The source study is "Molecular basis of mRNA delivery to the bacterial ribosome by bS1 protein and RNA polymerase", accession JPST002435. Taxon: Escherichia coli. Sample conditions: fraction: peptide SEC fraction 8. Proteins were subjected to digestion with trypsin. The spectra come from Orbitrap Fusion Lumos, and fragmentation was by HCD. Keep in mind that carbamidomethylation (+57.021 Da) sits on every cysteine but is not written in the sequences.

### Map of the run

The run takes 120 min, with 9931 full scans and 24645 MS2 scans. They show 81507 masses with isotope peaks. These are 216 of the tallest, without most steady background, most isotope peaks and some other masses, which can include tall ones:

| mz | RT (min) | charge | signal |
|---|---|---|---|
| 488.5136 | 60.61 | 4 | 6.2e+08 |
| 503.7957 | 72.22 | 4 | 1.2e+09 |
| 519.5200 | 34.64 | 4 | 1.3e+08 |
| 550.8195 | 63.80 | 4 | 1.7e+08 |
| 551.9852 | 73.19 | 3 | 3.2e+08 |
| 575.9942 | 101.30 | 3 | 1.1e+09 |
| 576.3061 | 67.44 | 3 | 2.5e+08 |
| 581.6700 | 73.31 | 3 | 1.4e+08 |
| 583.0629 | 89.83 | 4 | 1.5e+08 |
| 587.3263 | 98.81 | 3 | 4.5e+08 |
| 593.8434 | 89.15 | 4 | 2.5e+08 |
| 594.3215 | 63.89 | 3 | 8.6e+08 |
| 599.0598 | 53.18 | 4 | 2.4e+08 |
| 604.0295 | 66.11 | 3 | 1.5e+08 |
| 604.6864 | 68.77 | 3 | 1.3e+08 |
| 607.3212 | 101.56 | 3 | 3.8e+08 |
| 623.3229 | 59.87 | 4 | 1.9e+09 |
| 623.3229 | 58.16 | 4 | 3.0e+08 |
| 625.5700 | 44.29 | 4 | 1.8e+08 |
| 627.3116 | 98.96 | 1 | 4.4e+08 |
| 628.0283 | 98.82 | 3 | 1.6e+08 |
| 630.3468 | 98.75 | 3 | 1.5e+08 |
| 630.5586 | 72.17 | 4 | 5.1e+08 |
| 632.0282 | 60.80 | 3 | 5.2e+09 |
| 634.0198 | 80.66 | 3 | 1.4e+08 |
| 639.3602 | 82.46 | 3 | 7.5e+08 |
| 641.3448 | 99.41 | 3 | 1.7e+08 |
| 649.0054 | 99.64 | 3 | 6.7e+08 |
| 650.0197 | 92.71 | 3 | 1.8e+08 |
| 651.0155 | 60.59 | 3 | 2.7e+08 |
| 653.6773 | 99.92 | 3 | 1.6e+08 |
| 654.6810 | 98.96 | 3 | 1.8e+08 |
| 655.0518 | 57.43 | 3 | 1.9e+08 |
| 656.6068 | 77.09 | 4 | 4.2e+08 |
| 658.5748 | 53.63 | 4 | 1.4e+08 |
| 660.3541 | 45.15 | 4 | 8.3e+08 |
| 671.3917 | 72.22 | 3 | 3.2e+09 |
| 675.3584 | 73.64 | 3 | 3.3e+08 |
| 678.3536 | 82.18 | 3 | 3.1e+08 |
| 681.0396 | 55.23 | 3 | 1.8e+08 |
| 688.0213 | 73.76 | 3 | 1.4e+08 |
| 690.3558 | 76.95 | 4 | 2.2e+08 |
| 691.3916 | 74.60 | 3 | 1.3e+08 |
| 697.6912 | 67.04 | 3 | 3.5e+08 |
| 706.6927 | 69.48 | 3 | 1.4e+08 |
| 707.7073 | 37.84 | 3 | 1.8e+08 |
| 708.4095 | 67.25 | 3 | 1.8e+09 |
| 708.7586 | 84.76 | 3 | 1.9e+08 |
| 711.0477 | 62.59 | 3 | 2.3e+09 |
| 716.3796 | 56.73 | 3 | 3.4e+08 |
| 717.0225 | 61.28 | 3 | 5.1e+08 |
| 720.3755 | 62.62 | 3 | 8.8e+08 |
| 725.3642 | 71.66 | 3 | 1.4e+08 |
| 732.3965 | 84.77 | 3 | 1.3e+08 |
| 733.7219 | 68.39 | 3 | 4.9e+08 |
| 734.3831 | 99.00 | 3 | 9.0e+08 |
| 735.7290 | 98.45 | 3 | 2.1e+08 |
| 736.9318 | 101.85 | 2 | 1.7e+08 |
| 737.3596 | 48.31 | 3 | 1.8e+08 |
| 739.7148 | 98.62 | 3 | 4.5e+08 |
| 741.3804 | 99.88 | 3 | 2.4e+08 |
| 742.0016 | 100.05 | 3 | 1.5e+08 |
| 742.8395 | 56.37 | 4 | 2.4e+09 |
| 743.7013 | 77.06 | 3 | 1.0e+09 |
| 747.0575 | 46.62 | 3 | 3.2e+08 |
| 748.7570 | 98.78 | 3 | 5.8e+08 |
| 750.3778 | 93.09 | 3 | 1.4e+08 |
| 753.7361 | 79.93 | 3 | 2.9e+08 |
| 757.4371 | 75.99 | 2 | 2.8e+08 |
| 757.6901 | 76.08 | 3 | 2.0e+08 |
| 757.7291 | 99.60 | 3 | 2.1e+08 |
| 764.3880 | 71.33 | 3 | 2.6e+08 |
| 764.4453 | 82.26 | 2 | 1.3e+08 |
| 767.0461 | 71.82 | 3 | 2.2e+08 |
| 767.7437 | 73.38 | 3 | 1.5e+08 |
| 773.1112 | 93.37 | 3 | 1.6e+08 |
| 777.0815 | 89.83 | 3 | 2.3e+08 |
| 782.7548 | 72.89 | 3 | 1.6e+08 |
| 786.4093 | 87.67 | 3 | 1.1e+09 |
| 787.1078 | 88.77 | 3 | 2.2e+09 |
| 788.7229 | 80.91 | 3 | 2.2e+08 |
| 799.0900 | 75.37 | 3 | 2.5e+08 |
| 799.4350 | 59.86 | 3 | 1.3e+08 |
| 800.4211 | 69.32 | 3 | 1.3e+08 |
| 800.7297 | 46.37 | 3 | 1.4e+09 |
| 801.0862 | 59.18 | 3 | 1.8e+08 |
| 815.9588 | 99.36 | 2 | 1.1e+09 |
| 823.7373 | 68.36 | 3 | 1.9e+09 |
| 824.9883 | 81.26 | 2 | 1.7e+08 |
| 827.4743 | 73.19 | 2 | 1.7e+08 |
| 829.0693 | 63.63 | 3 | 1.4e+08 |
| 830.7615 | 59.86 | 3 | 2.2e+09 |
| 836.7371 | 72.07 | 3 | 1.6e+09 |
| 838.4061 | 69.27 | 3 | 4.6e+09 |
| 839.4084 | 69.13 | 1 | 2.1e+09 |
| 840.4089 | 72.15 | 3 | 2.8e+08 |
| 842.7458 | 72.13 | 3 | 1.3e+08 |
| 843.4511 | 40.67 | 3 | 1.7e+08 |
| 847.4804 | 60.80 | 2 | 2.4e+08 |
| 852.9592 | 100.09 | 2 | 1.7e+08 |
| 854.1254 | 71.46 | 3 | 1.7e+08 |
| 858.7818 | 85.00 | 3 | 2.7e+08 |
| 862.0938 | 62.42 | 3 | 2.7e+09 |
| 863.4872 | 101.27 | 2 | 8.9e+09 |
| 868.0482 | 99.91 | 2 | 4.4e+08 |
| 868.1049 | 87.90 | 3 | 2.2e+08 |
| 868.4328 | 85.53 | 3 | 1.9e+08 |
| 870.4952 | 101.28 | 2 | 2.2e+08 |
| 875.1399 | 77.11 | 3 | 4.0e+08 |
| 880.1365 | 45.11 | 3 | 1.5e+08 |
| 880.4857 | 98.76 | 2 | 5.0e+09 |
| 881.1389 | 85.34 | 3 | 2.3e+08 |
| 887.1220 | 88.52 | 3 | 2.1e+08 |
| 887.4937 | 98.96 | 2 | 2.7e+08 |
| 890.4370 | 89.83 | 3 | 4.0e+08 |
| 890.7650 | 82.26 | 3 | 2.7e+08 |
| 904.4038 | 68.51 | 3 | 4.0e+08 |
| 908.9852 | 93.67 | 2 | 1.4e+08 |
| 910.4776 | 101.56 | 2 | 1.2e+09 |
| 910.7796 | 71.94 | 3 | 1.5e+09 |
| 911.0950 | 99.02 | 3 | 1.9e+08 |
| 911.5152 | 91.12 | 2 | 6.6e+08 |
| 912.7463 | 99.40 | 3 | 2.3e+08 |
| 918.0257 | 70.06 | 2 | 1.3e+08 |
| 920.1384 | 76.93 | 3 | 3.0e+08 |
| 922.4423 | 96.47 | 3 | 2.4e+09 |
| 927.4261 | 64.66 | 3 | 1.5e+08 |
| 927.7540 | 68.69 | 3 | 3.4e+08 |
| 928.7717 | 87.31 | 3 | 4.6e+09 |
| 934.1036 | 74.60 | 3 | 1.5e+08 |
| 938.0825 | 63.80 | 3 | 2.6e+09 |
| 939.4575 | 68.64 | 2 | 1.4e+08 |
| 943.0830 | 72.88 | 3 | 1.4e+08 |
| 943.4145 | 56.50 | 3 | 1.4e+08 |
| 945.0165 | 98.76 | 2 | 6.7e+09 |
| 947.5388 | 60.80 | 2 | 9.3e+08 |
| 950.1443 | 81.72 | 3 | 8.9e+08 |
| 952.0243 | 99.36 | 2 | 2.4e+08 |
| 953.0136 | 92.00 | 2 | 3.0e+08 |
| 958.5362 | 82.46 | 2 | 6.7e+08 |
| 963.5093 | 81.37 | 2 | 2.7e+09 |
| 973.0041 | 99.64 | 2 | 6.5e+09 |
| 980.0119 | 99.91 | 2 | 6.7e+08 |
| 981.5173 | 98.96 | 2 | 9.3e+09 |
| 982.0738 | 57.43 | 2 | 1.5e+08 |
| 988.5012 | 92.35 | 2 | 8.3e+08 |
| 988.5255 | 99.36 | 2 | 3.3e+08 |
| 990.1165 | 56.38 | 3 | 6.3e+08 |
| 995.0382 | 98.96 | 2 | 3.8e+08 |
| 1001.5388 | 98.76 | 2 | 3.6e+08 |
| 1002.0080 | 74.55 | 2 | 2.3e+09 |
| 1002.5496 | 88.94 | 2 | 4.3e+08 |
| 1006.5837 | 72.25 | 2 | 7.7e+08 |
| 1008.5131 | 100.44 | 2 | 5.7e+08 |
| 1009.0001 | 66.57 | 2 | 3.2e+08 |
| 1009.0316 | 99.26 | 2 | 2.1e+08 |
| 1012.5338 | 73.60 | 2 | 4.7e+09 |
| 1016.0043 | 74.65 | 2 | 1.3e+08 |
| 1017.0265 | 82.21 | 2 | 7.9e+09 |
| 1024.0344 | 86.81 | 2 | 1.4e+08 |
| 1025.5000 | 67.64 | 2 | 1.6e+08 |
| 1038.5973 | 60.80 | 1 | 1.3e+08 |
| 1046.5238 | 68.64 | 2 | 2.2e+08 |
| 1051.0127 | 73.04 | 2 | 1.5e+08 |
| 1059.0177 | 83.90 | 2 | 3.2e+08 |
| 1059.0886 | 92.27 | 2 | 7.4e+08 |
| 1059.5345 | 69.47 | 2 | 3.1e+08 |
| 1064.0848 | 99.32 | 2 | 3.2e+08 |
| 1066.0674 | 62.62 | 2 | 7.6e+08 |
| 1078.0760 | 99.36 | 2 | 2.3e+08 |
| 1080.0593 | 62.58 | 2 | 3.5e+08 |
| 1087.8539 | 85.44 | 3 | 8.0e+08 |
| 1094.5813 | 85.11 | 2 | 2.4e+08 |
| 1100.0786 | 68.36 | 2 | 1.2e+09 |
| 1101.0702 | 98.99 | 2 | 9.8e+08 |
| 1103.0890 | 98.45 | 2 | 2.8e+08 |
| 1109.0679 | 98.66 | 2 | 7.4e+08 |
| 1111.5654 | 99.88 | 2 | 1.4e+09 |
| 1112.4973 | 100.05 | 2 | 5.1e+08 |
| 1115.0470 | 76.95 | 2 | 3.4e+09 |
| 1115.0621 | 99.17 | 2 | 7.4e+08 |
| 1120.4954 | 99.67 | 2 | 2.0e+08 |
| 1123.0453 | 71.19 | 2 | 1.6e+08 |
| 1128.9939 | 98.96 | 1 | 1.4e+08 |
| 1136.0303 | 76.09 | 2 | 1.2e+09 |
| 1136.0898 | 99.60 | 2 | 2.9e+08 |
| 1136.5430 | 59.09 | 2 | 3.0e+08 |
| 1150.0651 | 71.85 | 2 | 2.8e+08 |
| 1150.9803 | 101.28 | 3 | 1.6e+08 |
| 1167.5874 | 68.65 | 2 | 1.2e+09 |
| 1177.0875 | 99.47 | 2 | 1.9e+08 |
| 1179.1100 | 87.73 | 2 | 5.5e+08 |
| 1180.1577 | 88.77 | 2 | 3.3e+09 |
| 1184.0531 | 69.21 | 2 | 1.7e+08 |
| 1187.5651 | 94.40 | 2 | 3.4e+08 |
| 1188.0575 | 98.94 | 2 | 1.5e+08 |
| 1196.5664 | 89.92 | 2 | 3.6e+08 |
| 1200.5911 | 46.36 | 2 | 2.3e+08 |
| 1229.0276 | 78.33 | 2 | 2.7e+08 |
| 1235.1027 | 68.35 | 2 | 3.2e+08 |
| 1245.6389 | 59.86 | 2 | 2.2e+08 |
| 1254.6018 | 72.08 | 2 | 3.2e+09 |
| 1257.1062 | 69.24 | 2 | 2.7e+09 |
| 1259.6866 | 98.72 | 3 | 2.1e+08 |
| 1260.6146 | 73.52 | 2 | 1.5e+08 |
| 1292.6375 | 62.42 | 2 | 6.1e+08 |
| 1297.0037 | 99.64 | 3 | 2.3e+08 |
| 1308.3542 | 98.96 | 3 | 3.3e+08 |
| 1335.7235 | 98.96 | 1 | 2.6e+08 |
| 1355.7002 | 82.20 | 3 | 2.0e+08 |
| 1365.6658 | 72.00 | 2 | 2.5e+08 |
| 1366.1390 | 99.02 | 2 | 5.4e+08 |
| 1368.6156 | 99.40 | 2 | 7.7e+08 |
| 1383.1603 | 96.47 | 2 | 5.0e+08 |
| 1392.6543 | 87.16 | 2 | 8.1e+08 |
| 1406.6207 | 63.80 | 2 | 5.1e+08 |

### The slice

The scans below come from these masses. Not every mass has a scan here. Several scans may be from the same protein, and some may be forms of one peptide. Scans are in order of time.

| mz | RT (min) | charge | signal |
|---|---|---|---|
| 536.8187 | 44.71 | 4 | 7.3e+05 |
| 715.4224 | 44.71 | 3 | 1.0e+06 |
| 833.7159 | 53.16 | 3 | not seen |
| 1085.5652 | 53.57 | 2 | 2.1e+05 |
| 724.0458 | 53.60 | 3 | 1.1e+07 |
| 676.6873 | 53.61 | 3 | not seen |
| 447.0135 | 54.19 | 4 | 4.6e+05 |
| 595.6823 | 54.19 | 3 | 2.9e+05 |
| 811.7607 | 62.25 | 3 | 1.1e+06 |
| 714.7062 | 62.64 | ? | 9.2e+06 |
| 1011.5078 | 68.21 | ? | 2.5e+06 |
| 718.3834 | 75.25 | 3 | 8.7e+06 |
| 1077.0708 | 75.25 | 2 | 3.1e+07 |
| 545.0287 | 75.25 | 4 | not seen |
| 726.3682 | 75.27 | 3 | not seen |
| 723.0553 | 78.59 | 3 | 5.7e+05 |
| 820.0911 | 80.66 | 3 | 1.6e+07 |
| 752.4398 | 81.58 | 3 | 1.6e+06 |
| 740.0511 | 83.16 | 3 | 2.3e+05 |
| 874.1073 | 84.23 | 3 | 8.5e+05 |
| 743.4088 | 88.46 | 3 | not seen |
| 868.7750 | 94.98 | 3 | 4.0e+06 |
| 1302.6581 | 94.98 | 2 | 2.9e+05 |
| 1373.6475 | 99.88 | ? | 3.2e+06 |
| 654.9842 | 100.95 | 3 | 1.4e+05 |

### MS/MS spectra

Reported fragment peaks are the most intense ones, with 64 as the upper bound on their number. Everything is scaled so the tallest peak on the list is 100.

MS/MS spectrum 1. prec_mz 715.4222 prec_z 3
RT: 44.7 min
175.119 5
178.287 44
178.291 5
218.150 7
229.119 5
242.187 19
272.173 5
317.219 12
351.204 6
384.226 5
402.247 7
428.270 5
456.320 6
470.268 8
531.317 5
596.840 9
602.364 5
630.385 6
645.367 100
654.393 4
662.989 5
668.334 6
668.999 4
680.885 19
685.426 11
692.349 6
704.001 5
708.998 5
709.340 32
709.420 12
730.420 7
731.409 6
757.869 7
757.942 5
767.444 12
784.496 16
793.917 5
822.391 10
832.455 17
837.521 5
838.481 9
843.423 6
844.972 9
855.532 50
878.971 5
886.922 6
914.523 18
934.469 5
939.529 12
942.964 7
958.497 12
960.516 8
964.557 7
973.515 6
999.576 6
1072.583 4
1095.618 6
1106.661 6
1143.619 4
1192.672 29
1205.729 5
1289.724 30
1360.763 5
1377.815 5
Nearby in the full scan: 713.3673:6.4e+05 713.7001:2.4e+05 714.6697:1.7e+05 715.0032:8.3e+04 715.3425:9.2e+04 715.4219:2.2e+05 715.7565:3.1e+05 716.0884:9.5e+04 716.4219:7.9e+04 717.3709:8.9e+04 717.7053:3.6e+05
Peak labels:
mz,ion
645.367,y13^2+
855.532,b8
1289.724,y13
1192.672,y12
680.885,y14^2+
914.523,b18^2+
784.496,b7
709.420,parent-H2O^3+
767.444,y7
939.529,y9
317.219,y3
685.426,b6
838.481,y8
596.840,y12^2+
844.972,y17^2+
470.268,y9^2+
218.150,y2
730.420,y15^2+
1095.618,y11
1106.661,b11
630.385,y6
456.320,b4
999.576,b20^2+
351.204,internal-PPGV
1377.815,b14
757.942,b15^2+
428.270,b8^2+
1360.763,y14
384.226,y7^2+
837.521,b8-H2O
1205.729,b12
531.317,y5
Peptide: KTLLTQVAPPGVTAHVVDVAK (99%)

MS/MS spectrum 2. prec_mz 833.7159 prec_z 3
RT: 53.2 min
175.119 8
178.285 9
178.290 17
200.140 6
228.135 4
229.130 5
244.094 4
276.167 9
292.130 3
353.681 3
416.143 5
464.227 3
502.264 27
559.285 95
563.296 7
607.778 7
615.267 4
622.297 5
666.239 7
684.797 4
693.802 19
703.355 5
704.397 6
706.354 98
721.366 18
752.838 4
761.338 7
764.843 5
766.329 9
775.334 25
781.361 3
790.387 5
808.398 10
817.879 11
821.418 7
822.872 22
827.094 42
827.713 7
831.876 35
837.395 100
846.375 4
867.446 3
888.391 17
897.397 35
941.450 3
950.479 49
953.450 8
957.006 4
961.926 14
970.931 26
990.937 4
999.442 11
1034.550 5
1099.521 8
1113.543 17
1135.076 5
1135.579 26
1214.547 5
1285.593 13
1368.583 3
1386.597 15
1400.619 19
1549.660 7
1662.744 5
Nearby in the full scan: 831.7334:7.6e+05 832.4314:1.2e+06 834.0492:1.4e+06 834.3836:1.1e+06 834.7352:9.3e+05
Peak labels:
mz,ion
837.395,y7
706.354,y6
559.285,y5
950.479,y8
897.397,b17^2+
831.876,b16^2+
502.264,y4
970.931,b18^2+
775.334,b15^2+
822.872,b16-H2O^2+
693.802,b14^2+
1400.619,y12
721.366,b8
1113.543,y9
888.391,b17-H2O^2+
1386.597,b14
961.926,b18-H2O^2+
1285.593,y11
999.442,b19^2+
808.398,b9
766.329,b15-H2O^2+
276.167,y2
1099.521,b11
953.450,b10-H2O
175.119,y1
827.713,parent-H2O^3+
1549.660,b15
607.778,b12^2+
563.296,internal-PAHSAV
703.355,b8-H2O
1662.744,b16
416.143,internal-QDGD
1214.547,b12
790.387,b9-H2O
622.297,b7
764.843,y13^2+
228.135,a3
684.797,b14-H2O^2+
846.375,y14^2+
244.094,internal-QD
990.937,b19-NH3^2+
464.227,b5
292.130,internal-YQ
1368.583,b14-H2O
353.681,y6^2+
Peptide: GTPAHSAVSYQDGDYLMFGPETR (99%)

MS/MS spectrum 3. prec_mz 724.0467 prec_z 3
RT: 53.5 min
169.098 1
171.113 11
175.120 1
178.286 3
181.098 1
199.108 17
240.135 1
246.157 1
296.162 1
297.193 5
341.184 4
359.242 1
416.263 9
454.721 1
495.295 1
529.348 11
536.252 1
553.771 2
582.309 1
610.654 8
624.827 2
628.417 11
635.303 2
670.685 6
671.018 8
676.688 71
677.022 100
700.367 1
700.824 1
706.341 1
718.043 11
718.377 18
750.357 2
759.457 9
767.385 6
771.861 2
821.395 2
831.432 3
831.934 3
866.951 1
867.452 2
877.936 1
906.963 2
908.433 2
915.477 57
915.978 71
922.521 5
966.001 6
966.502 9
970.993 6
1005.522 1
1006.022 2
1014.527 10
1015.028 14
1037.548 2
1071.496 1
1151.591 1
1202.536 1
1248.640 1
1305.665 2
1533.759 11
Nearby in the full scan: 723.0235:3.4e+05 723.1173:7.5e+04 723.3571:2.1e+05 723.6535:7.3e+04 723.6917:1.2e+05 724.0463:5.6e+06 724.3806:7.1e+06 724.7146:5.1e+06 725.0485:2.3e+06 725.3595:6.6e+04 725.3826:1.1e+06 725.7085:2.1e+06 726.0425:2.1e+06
Peak labels:
mz,ion
677.022,y19^3+ 13C
915.978,y17^2+ 13C
676.688,y19^3+
915.477,y17^2+
718.377,parent-NH3^3+
1015.028,y19^2+ 13C
529.348,y5
1533.759,y14
718.043,parent-H2O^3+
628.417,y6
1014.527,y19^2+
416.263,y4
759.457,y7
966.502,y18^2+ 13C
767.385,y14^2+
966.001,y18^2+
297.193,internal-PAK
922.521,y8
341.184,b4
831.934,y15^2+ 13C
831.432,y15^2+
821.395,b16^2+
1006.022,y19-NH3^2+
1305.665,y12
1037.548,y9
771.861,b15^2+
867.452,y16^2+ 13C
624.827,y11^2+
906.963,y17-NH3^2+
1151.591,y10
1248.640,y11
706.341,b14^2+
495.295,internal-PTPAK
240.135,b3
1005.522,y19-H2O^2+
700.367,y20^3+
175.120,y1
582.309,internal-PAKPMG
296.162,internal-PTP
866.951,y16^2+
246.157,y2
359.242,y3
877.936,b17^2+
Peptide: AAPTPAKPMGPNDYMVIGLAR (99%)

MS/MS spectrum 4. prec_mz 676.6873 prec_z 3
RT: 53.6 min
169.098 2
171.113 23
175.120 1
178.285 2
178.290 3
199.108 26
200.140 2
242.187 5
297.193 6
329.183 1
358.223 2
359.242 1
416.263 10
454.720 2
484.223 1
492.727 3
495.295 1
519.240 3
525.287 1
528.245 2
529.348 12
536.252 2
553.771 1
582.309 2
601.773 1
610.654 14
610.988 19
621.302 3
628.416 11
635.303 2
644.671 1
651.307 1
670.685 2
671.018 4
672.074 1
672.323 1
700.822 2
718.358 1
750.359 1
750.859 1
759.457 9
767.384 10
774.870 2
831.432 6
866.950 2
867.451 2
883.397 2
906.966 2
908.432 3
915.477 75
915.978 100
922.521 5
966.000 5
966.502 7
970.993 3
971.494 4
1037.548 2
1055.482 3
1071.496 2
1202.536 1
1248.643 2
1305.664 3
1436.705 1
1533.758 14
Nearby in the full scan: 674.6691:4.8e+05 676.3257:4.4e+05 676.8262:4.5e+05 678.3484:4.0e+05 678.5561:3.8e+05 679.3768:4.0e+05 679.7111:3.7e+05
Relative to scan 3, the neutral mass is about 142.08 Da lighter. Shared peaks include scan 3's y11, y12, y14, y14^2+, y15^2+, y16^2+, y17^2+ and y18^2+. Moved by the same mass, divided by the ion's charge: scan 3's b4 to 199.108 (b2 here), b14^2+ to 635.303 (b12^2+ here), b15^2+ to 700.822 (b13^2+ here), b16^2+ to 750.359 (b14^2+ here).
Peak labels:
mz,ion
915.978,y17^2+ 13C
915.477,y17^2+
199.108,b2
171.113,a2
610.988,y17^3+ 13C
1533.758,y14
610.654,y17^3+
529.348,y5
628.416,y6
416.263,y4
767.384,y14^2+
759.457,y7
966.502,y18^2+ 13C
297.193,internal-PAK
831.432,y15^2+
922.521,y8
966.000,y18^2+
671.018,parent-NH3^3+
1305.664,y12
1248.643,y11
867.451,y16^2+ 13C
670.685,parent-H2O^3+
700.822,b13^2+
1037.548,y9
906.966,y17-NH3^2+
866.950,y16^2+
200.140,internal-AK
169.098,internal-PA
582.309,internal-PAKPMG
635.303,b12^2+
553.771,b11^2+
525.287,internal-PAKPM
750.859,b14^2+ 13C
1436.705,y13
175.120,y1
495.295,b5
750.359,b14^2+
359.242,y3
Peptide: PTPAKPMGPNDYMVIGLAR (99%)

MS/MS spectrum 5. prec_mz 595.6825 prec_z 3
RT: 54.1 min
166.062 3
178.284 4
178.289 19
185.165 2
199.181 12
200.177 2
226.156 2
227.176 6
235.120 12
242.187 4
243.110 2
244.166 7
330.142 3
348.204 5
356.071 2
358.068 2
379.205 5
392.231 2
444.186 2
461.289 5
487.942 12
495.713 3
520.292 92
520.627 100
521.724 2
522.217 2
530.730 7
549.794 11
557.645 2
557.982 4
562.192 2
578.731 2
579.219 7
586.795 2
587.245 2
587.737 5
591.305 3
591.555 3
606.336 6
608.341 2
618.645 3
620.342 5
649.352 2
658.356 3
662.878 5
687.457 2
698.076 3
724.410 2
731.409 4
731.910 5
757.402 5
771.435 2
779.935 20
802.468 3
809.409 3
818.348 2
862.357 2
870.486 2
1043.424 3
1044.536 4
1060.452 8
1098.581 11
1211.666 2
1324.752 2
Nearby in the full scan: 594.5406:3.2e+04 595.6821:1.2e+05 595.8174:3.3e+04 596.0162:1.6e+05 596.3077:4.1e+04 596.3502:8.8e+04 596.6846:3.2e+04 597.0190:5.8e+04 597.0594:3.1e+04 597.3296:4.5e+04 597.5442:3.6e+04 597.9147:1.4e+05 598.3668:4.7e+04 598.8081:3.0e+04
Peak labels:
mz,ion
520.627,y13^3+ 13C
520.292,y13^3+
779.935,y13^2+
487.942,y12^3+
199.181,a2
1098.581,y9
549.794,y9^2+
244.166,y2
227.176,b2
606.336,y10^2+
731.910,y12^2+ 13C
757.402,y6
379.205,y6^2+
348.204,internal-LPH
662.878,y11^2+
620.342,y5
461.289,b4
731.409,y12^2+
771.435,b13^2+
1324.752,y11
687.457,b6
1211.666,y10
870.486,y7
226.156,y2-H2O
Peptide: LLPHIIPMLHQTFPK (99%)

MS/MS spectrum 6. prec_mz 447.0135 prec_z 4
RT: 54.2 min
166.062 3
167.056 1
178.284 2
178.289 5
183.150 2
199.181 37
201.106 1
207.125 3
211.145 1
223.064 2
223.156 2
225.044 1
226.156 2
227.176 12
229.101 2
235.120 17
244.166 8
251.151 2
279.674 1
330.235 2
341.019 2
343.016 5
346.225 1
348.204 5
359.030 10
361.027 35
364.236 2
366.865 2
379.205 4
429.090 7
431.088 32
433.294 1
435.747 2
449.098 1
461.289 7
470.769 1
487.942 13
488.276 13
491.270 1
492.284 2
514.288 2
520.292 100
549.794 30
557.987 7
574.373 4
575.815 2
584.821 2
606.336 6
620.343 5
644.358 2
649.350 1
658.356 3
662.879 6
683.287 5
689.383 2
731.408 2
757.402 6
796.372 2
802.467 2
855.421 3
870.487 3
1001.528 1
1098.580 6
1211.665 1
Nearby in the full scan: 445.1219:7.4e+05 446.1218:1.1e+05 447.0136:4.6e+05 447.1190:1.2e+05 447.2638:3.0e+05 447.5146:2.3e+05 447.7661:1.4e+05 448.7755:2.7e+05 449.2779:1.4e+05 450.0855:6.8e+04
Same neutral mass as scan 5, at another charge and at about the same time. The peaks in common include that scan's y9, y9^2+, y10, y10^2+, y11^2+, y12^2+, y12^3+ and y13^3+.
Peak labels:
mz,ion
520.292,y13^3+
199.181,a2
549.794,y9^2+
235.120,internal-PH
487.942,y12^3+
488.276,y12^3+ 13C
227.176,b2
244.166,y2
557.987,y14^3+
461.289,b4
1098.580,y9
606.336,y10^2+
757.402,y6
662.879,y11^2+
348.204,internal-LPH
620.343,y5
379.205,y6^2+
574.373,b5
870.487,y7
207.125,internal-PH-CO
251.151,internal-HI
689.383,internal-PHIIPM
229.101,internal-PM
492.284,y4
731.408,y12^2+
366.865,y9^3+
183.150,internal-LP-CO
226.156,y2-H2O
364.236,internal-HII
435.747,y7^2+
223.156,internal-HI-CO
433.294,a4
1001.528,y8
211.145,internal-LP
1211.665,y10
201.106,internal-PM-CO
Peptide: LLPHIIPMLHQTFPK (99%)

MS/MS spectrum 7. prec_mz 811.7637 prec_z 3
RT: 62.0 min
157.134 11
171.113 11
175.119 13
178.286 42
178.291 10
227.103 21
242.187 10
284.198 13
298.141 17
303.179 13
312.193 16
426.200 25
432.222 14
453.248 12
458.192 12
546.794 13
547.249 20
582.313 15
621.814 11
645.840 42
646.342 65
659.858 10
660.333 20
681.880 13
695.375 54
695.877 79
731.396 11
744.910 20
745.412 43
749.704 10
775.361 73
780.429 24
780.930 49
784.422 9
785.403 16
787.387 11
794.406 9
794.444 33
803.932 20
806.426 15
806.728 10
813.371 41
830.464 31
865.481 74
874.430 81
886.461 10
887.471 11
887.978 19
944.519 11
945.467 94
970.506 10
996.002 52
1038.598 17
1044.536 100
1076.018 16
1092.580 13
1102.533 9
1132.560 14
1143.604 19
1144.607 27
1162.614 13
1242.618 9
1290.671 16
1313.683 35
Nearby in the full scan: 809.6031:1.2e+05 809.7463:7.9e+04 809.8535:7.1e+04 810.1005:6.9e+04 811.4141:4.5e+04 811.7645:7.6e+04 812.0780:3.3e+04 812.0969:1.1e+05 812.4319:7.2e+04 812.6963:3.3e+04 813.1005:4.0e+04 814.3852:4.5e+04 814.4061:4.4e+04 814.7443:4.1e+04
Peak labels:
mz,ion
1044.536,y9
945.467,y8
874.430,y7
865.481,b8
775.361,y6
646.342,b12^2+ 13C
695.375,b6
645.840,b12^2+
794.444,b7
1144.607,b11-H2O
426.200,internal-PEAQ
780.429,b15^2+
227.103,internal-PE
660.333,y5
744.910,b14^2+
547.249,y4
1143.604,y10
887.978,b17^2+ 13C
298.141,internal-APE
1290.671,b12
432.222,y3
1162.614,b11
303.179,y2
175.119,y1
453.248,b4
171.113,internal-VA
944.519,b9-H2O
887.471,b17^2+
Peptide: TTHILEVAPEAQVVAVDIDEQR (99%)

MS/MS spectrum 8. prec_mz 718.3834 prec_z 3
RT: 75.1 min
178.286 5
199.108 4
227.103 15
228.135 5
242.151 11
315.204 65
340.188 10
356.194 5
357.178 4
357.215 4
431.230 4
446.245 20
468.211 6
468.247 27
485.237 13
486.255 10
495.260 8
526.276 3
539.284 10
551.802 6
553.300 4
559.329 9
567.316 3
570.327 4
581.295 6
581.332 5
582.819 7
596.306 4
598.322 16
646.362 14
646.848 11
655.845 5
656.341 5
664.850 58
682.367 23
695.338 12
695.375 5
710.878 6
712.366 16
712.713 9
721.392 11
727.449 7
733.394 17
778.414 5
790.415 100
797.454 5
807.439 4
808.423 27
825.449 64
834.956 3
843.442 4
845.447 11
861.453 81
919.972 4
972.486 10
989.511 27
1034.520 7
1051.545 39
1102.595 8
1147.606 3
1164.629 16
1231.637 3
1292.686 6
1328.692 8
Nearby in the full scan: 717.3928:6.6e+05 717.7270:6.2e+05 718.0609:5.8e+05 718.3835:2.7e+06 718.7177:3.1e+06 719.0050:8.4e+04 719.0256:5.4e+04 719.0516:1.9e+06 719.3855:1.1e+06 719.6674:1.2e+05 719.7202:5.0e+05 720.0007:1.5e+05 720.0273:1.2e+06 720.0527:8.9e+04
Peak labels:
mz,ion
790.415,y8
861.453,y9
315.204,y3
825.449,b8
664.850,y13^2+
1051.545,b10
808.423,b8-NH3
468.247,internal-PELQ
989.511,y10
446.245,y4
733.394,y7
1164.629,b11
598.322,b6
712.366,b7
227.103,internal-PE
646.362,y6
485.237,b5
695.338,b7-NH3
242.151,b3
721.392,y14^2+
972.486,y10-NH3
486.255,y10-H2O^2+
340.188,internal-LPE
539.284,internal-PELQA
559.329,y5
712.713,parent-NH3^3+
495.260,y10^2+
1328.692,y13
1102.595,y11
1034.520,b10-NH3
468.211,b5-NH3
1292.686,b12
581.295,b6-NH3
551.802,y11^2+
656.341,y13-NH3^2+
655.845,y13-H2O^2+
356.194,b4
228.135,internal-LN
778.414,y15^2+
797.454,a8
807.439,b8-H2O
843.442,y9-H2O
431.230,y9^2+
357.178,internal-LNE
199.108,internal-PE-CO
570.327,a6
596.306,internal-PELQAG
1147.606,b11-NH3
834.956,y16^2+
1231.637,y12
Peptide: AGLNEINLPELQAGSSIMPAK (99%)

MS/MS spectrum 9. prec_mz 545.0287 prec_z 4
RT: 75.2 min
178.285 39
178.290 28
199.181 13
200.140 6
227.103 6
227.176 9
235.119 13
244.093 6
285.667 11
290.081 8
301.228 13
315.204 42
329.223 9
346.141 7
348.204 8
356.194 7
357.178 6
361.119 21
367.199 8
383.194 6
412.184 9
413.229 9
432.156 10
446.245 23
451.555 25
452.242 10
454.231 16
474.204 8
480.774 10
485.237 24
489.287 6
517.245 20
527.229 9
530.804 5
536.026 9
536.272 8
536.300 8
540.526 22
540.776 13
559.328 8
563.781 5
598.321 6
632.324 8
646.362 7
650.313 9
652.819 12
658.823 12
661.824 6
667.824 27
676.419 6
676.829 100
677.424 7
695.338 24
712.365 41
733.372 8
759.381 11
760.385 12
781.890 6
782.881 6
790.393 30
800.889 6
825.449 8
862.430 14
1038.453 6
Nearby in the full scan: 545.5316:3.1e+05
Relative to scan 8, this peptide measures about 23.96 Da heavier. Recurring here: that scan's b5, b6, b7, b8, y3, y4, y5 and y6. Shifted by that mass, divided by the ion's charge: that scan's y13^2+ to 676.829, y14^2+ to 733.372, y15^2+ to 790.393.
Peak labels:
mz,ion
676.829,y13^2+
315.204,y3
712.365,b7
790.393,y15^2+
667.824,y13-H2O^2+
695.338,b7-NH3
485.237,b5
446.245,y4
540.526,parent-H2O^4+
540.776,parent-NH3^4+
367.199,y7^2+
559.328,y5
733.372,y14^2+
825.449,b8
646.362,y6
356.194,b4
200.140,y2-H2O
598.321,b6
357.178,internal-LNE
244.093,internal-NE
Peptide: AGLNEINLPELQAGSSIMPAK, carrying an aluminium ion in place of three protons (+23.958 Da) at an undetermined site (90%)

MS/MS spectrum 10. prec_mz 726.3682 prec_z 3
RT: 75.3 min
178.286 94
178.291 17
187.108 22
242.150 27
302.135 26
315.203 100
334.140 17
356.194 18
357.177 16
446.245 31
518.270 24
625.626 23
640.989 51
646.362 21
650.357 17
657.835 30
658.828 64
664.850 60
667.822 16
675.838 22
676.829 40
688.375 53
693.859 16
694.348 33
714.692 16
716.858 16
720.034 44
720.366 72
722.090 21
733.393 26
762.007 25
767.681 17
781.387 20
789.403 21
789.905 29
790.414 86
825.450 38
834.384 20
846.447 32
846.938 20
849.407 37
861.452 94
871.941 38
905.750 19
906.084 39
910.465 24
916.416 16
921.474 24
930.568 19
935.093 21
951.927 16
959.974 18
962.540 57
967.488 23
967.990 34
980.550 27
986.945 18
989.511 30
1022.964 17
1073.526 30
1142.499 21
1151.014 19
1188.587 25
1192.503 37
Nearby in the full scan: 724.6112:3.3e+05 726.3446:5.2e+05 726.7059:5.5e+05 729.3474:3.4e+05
Same neutral mass as scan 9, in a different charge state and at about the same time. The peaks in common include scan 9's b4, b8, y3, y4, y6 and y13^2+.
Peak labels:
mz,ion
315.203,y3
861.452,y9
790.414,y8
720.366,parent-H2O^3+
676.829,y13^2+
825.450,b8
694.348,b7-H2O
446.245,y4
989.511,y10
242.150,b3
733.393,y7
1188.587,b11
646.362,y6
781.387,y15-H2O^2+
846.938,y16^2+
356.194,b4
357.177,internal-LNE
667.822,y13-H2O^2+
Peptide: AGLNEINLPELQAGSSIMPAK with an aluminium ion in place of three protons (+23.958 Da); the site is not settled (90%)

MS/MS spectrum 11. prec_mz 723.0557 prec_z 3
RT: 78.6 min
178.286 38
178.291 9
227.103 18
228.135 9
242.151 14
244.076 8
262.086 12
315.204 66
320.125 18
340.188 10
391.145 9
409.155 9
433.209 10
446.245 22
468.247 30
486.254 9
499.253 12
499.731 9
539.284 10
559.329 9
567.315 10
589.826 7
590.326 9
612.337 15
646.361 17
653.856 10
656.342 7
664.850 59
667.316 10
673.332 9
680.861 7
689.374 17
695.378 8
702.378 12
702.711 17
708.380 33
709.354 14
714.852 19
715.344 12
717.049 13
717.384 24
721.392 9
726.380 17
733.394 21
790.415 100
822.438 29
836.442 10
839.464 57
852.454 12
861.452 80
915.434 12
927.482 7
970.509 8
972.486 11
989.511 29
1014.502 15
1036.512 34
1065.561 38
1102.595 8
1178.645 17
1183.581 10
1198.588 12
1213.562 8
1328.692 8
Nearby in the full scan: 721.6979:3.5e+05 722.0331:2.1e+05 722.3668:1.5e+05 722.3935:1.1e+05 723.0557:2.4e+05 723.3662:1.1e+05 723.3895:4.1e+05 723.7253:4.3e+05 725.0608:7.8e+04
Relative to scan 8, this peptide measures about 14.02 Da heavier. Shared peaks include scan 8's y7, y8, y9, y10, y11, y13, y13^2+ and y14^2+. Shifted by that mass: that scan's b5 to 499.253, b6 to 612.337, b7 to 726.380, b8 to 839.464, b10 to 1065.561.
Peak labels:
mz,ion
790.415,y8
861.452,y9
315.204,y3
664.850,y13^2+
839.464,b8
1065.561,b10
468.247,internal-PELQ
822.438,b8-NH3
989.511,y10
717.384,parent-NH3^3+
446.245,y4
733.394,y7
227.103,internal-PE
726.380,b7
646.361,y6
1178.645,b11
612.337,b6
709.354,b7-NH3
242.151,b3
717.049,parent-H2O^3+
499.253,b5
972.486,y10-NH3
340.188,internal-LPE
539.284,internal-PELQA
721.392,y14^2+
486.254,y10-H2O^2+
559.329,y5
228.135,internal-LN
1102.595,y11
1328.692,y13
656.342,y13-NH3^2+
Peptide: AGLNE(+14.02)INLPELQAGSSIMPAK (85%)

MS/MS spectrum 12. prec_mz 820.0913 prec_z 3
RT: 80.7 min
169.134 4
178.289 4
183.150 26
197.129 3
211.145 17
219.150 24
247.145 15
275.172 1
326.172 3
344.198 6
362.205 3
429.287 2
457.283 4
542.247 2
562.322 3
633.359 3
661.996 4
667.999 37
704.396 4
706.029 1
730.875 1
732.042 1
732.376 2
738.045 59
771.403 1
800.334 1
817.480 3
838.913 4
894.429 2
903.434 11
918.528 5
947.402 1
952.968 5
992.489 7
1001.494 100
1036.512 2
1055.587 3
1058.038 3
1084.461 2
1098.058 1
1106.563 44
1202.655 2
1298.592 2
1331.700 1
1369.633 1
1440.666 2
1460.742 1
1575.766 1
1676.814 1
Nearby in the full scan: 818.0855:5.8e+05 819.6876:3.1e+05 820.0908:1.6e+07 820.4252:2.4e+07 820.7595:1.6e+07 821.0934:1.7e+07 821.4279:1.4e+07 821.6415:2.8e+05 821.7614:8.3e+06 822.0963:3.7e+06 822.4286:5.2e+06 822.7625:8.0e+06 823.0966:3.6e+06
Peak labels: none made
Peptide: no confident match

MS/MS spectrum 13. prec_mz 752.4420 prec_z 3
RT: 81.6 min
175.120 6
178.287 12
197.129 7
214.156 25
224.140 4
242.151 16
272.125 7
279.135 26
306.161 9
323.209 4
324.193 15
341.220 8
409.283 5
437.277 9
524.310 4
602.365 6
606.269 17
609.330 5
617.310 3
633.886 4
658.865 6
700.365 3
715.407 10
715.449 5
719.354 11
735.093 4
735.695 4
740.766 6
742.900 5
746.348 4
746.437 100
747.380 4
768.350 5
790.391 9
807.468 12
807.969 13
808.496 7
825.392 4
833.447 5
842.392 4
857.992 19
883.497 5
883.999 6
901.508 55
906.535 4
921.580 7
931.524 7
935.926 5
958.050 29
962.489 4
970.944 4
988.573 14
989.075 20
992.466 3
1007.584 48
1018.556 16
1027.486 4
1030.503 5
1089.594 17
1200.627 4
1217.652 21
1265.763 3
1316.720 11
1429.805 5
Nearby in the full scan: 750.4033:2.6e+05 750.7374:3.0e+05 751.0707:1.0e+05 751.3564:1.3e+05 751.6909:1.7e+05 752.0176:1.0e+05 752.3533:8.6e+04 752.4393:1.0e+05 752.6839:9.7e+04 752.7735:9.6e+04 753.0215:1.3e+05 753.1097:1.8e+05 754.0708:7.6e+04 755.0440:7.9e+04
Peak labels:
mz,ion
746.437,parent-H2O^3+
901.508,y17^2+
1007.584,y19^2+
958.050,y18^2+
214.156,a2
1217.652,y11
857.992,y16^2+
1089.594,y10
1018.556,y9
242.151,b2
324.193,b3-NH3
807.969,y15^2+ 13C
807.468,y15^2+
1316.720,y12
715.407,y13^2+
437.277,b4-NH3
341.220,b3
808.496,b8-H2O
921.580,b9-H2O
931.524,y8
602.365,y5
658.865,y12^2+
175.120,y1
1429.805,y13
609.330,y11^2+
715.449,y6
224.140,b2-H2O
323.209,b3-H2O
524.310,b5-NH3
1200.627,y11-NH3
Peptide: QIVLSTLALVQASSELGELKR (99%)

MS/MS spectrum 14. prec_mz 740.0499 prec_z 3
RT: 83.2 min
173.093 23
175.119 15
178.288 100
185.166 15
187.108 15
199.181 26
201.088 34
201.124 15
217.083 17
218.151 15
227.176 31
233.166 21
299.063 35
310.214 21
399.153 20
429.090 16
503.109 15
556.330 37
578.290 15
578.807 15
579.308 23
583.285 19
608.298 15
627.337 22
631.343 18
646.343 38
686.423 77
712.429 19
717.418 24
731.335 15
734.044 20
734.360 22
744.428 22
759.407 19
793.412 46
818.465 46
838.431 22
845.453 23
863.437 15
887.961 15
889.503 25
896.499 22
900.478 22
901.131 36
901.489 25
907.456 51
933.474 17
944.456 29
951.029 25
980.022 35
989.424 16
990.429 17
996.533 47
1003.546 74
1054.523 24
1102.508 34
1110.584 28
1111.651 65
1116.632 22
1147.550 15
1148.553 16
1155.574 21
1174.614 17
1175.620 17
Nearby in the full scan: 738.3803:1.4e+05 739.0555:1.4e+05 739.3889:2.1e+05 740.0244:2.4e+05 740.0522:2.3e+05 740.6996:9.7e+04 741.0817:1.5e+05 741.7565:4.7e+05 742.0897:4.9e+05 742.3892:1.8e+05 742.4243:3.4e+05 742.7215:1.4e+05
Peak labels:
mz,ion
1003.546,y10
818.465,y8
1102.508,b10
201.088,b2
889.503,y9
901.489,y17^2+
717.418,y7
173.093,a2
1116.632,y11
734.044,parent-H2O^3+
399.153,b4-H2O
990.429,b9 13C
989.424,b9
201.124,y2-NH3
218.151,y2
Peptide: AESEPEFAQLINATSVEAIAK (90%)

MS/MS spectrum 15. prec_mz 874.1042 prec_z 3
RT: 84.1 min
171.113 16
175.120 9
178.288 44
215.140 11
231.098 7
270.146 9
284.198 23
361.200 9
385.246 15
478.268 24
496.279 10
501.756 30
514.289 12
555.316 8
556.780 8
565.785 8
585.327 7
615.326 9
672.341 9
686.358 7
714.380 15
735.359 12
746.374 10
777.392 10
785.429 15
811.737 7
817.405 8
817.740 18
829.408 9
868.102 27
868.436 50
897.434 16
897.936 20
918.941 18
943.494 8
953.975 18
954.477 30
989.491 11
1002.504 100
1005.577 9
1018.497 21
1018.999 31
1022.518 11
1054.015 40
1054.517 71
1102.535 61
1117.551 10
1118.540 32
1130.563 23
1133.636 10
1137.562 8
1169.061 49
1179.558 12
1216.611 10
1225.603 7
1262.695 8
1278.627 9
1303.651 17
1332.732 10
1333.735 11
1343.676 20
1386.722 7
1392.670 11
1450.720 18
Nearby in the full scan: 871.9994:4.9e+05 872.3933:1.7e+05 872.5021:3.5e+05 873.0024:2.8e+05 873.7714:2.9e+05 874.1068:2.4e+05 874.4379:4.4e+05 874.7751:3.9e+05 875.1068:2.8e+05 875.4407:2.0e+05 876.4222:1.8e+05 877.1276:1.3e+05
Peak labels:
mz,ion
1054.517,y18^2+ 13C
868.436,parent-NH3^3+
1169.061,y20^2+
1054.015,y18^2+
1118.540,y19^2+
1018.999,y17^2+ 13C
954.477,y16^2+ 13C
868.102,parent-H2O^3+
478.268,y4
284.198,b3
1018.497,y17^2+
897.936,y15^2+ 13C
953.975,y16^2+
1450.720,y12
817.740,y21^3+ 13C
1303.651,y11
897.434,y15^2+
171.113,b2
385.246,b4
514.289,b5
989.491,y8
496.279,b5-H2O
1216.611,y10
1117.551,y9
615.326,y5
817.405,y21^3+
1225.603,y21^2+
585.327,b6
1386.722,y12-CH4SO
Peptide: GLLTEAELDDIFSVQNLM(+15.99)HPAYK (99%)

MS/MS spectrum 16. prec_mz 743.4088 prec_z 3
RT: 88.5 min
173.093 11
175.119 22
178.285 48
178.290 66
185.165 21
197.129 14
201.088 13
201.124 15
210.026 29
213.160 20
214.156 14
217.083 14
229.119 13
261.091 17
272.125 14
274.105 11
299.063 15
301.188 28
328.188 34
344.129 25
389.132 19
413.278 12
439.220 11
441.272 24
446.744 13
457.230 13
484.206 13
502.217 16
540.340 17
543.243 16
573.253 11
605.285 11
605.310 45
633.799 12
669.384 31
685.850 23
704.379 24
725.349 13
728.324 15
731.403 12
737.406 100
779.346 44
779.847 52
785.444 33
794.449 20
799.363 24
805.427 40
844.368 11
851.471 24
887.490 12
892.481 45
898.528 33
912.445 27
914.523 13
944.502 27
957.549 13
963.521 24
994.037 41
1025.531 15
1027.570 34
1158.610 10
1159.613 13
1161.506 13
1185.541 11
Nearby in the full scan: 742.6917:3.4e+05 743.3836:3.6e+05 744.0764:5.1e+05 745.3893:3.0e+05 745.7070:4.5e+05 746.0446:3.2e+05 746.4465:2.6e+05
Peak labels:
mz,ion
737.406,parent-H2O^3+
994.037,y18^2+
328.188,internal-LVD
785.444,y14-H2O^2+
944.502,y17^2+
851.471,y15^2+
963.521,b18^2+
175.119,y1
794.449,y14^2+
1025.531,b10-H2O
214.156,a2
914.523,y7
439.220,b4-NH3
Peptide: QLVDANSTITSALHTLFLQR (90%)

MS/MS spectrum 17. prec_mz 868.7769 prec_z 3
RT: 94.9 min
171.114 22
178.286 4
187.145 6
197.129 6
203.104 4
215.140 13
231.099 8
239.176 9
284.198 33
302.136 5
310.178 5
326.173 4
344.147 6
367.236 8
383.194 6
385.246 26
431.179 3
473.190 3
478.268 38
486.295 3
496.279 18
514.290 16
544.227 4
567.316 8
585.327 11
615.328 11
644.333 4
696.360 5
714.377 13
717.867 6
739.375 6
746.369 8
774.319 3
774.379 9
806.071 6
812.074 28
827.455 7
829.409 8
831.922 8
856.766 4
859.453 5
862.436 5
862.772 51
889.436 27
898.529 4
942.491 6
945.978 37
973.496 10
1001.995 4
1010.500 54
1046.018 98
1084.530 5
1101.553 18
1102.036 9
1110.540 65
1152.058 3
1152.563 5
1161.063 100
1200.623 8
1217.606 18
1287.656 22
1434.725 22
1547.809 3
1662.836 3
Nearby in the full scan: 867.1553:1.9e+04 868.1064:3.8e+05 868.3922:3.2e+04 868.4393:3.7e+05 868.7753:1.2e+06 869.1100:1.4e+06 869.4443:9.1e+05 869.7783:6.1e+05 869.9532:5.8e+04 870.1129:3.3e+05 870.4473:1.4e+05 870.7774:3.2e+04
Relative to scan 15, this peptide measures about 15.98 Da lighter. The peaks in common include scan 15's b2, b3, b4, b5, b6, y4 and y5. Shifted by that mass: that scan's y8 to 973.496, y9 to 1101.553, y10 to 1200.623, y11 to 1287.656, y12 to 1434.725.
Peak labels:
mz,ion
1161.063,y20^2+
1046.018,y18^2+
1110.540,y19^2+
1010.500,y17^2+
862.772,parent-H2O^3+
478.268,y4
945.978,y16^2+
284.198,b3
812.074,y21^3+
889.436,y15^2+
385.246,b4
1434.725,y12
1287.656,y11
171.114,b2
1101.553,y9
1217.606,y21^2+
496.279,b5-H2O
514.290,b5
215.140,internal-LT
714.377,b7
615.328,y5
585.327,b6
973.496,y8
1102.036,y19-NH3^2+
774.379,y20^3+
567.316,b6-H2O
1200.623,y10
231.099,internal-TE
746.369,y6
367.236,b4-H2O
831.922,y14^2+
827.455,b8
187.145,internal-LT-CO
942.491,b9
344.147,internal-LDD
717.867,y12^2+
197.129,internal-LT-H2O
1084.530,y9-NH3
1152.563,y20-H2O^2+ 13C
859.453,y7
302.136,internal-TEA
696.360,b7-H2O
310.178,y2
1001.995,y17-NH3^2+
644.333,y11^2+
203.104,internal-TE-CO
431.179,internal-TEAE
1152.058,y20-H2O^2+
1662.836,y14
473.190,internal-ELDD
1547.809,y13
486.295,a5
Peptide: GLLTEAELDDIFSVQNLMHPAYK (99%)

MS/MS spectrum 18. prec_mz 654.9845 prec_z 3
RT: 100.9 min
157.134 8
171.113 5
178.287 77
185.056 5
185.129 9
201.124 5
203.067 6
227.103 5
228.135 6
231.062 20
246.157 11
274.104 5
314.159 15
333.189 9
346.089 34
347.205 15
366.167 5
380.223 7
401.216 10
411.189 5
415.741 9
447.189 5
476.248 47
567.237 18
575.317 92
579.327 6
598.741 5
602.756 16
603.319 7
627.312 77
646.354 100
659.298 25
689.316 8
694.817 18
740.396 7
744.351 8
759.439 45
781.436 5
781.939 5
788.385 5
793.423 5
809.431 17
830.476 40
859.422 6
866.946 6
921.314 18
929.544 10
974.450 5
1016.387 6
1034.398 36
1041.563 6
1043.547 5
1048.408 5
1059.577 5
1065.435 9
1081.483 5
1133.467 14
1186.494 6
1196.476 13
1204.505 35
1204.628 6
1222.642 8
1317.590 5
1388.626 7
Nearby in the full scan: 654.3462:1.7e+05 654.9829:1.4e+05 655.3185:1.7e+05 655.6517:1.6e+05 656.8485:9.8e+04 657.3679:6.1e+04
Peak labels:
mz,ion
646.354,y6
575.317,y5
476.248,y4
759.439,y7
830.476,y8
1034.398,b9
1204.505,b11
346.089,b3
231.062,b2
921.314,b8
809.431,y15^2+
347.205,y3
1133.467,b10
246.157,y2
929.544,y9
415.741,y8^2+
185.129,internal-AL
157.134,internal-AL-CO
689.316,internal-PSFDEL
1388.626,b13
380.223,y7^2+
203.067,a2
1016.387,b9-H2O
1186.494,b11-H2O
866.946,y16^2+
1317.590,b12
447.189,internal-DPSF
171.113,internal-VA
Peptide: DDDPSFDELVALAVETGR(+14.02) (45%) / DDDPSFDELVALAVE(+14.02)TGR (25%)

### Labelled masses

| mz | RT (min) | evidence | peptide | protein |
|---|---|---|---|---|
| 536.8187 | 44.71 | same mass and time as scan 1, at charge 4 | KTLLTQVAPPGVTAHVVDVAK | manX |
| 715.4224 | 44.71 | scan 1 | KTLLTQVAPPGVTAHVVDVAK | manX |
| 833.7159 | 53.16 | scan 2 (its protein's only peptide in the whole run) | GTPAHSAVSYQDGDYLMFGPETR | trmL (rests on one peptide) |
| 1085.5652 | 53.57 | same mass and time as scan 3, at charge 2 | AAPTPAKPMGPNDYMVIGLAR | manX |
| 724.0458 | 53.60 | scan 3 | AAPTPAKPMGPNDYMVIGLAR | manX |
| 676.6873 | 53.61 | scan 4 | PTPAKPMGPNDYMVIGLAR | manX |
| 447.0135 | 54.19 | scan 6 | LLPHIIPMLHQTFPK | oxyR |
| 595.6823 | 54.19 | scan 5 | LLPHIIPMLHQTFPK | oxyR |
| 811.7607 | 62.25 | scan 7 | TTHILEVAPEAQVVAVDIDEQR | rsmB |
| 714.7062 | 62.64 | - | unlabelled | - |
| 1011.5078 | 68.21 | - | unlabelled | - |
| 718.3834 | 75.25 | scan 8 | AGLNEINLPELQAGSSIMPAK | aspA |
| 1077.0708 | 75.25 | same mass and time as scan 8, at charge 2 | AGLNEINLPELQAGSSIMPAK | aspA |
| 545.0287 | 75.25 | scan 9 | AGLNEINLPELQAGSSIMPAK plus an aluminium ion in place of three protons (+23.958 Da), site not determined | aspA |
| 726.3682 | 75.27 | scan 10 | AGLNEINLPELQAGSSIMPAK plus an aluminium ion in place of three protons (+23.958 Da), site not determined | aspA |
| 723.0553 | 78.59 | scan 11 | AGLNE(+14.02)INLPELQAGSSIMPAK | aspA |
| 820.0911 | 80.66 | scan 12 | unlabelled | - |
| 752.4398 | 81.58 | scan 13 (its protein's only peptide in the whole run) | QIVLSTLALVQASSELGELKR | ubiV (rests on one peptide) |
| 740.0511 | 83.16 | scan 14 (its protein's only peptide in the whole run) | AESEPEFAQLINATSVEAIAK | rfbD (rests on one peptide) |
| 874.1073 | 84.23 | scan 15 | GLLTEAELDDIFSVQNLM(+15.99)HPAYK | aspA |
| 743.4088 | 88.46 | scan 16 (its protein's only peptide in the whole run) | QLVDANSTITSALHTLFLQR | viaA (rests on one peptide) |
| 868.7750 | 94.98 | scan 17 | GLLTEAELDDIFSVQNLMHPAYK | aspA |
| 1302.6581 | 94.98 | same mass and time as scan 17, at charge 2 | GLLTEAELDDIFSVQNLMHPAYK | aspA |
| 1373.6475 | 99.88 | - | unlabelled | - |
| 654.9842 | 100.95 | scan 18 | DDDPSFDELVALAVETGR(+14.02) (only a guess) | manX, if the peptide is right |

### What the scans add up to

- Scans 1, 3 and 4: 3 peptides of PTS system mannose-specific EIIAB component (manX, P69799). These scans cover residues 148-168 and 205-225 of its 323 residues. Scan 18 may belong here too.
- Scans 8, 9, 10, 11, 15 and 17: 2 peptides of Aspartate ammonia-lyase (aspA, Q8XDS0). These scans cover residues 307-327 and 446-468 of its 478 residues.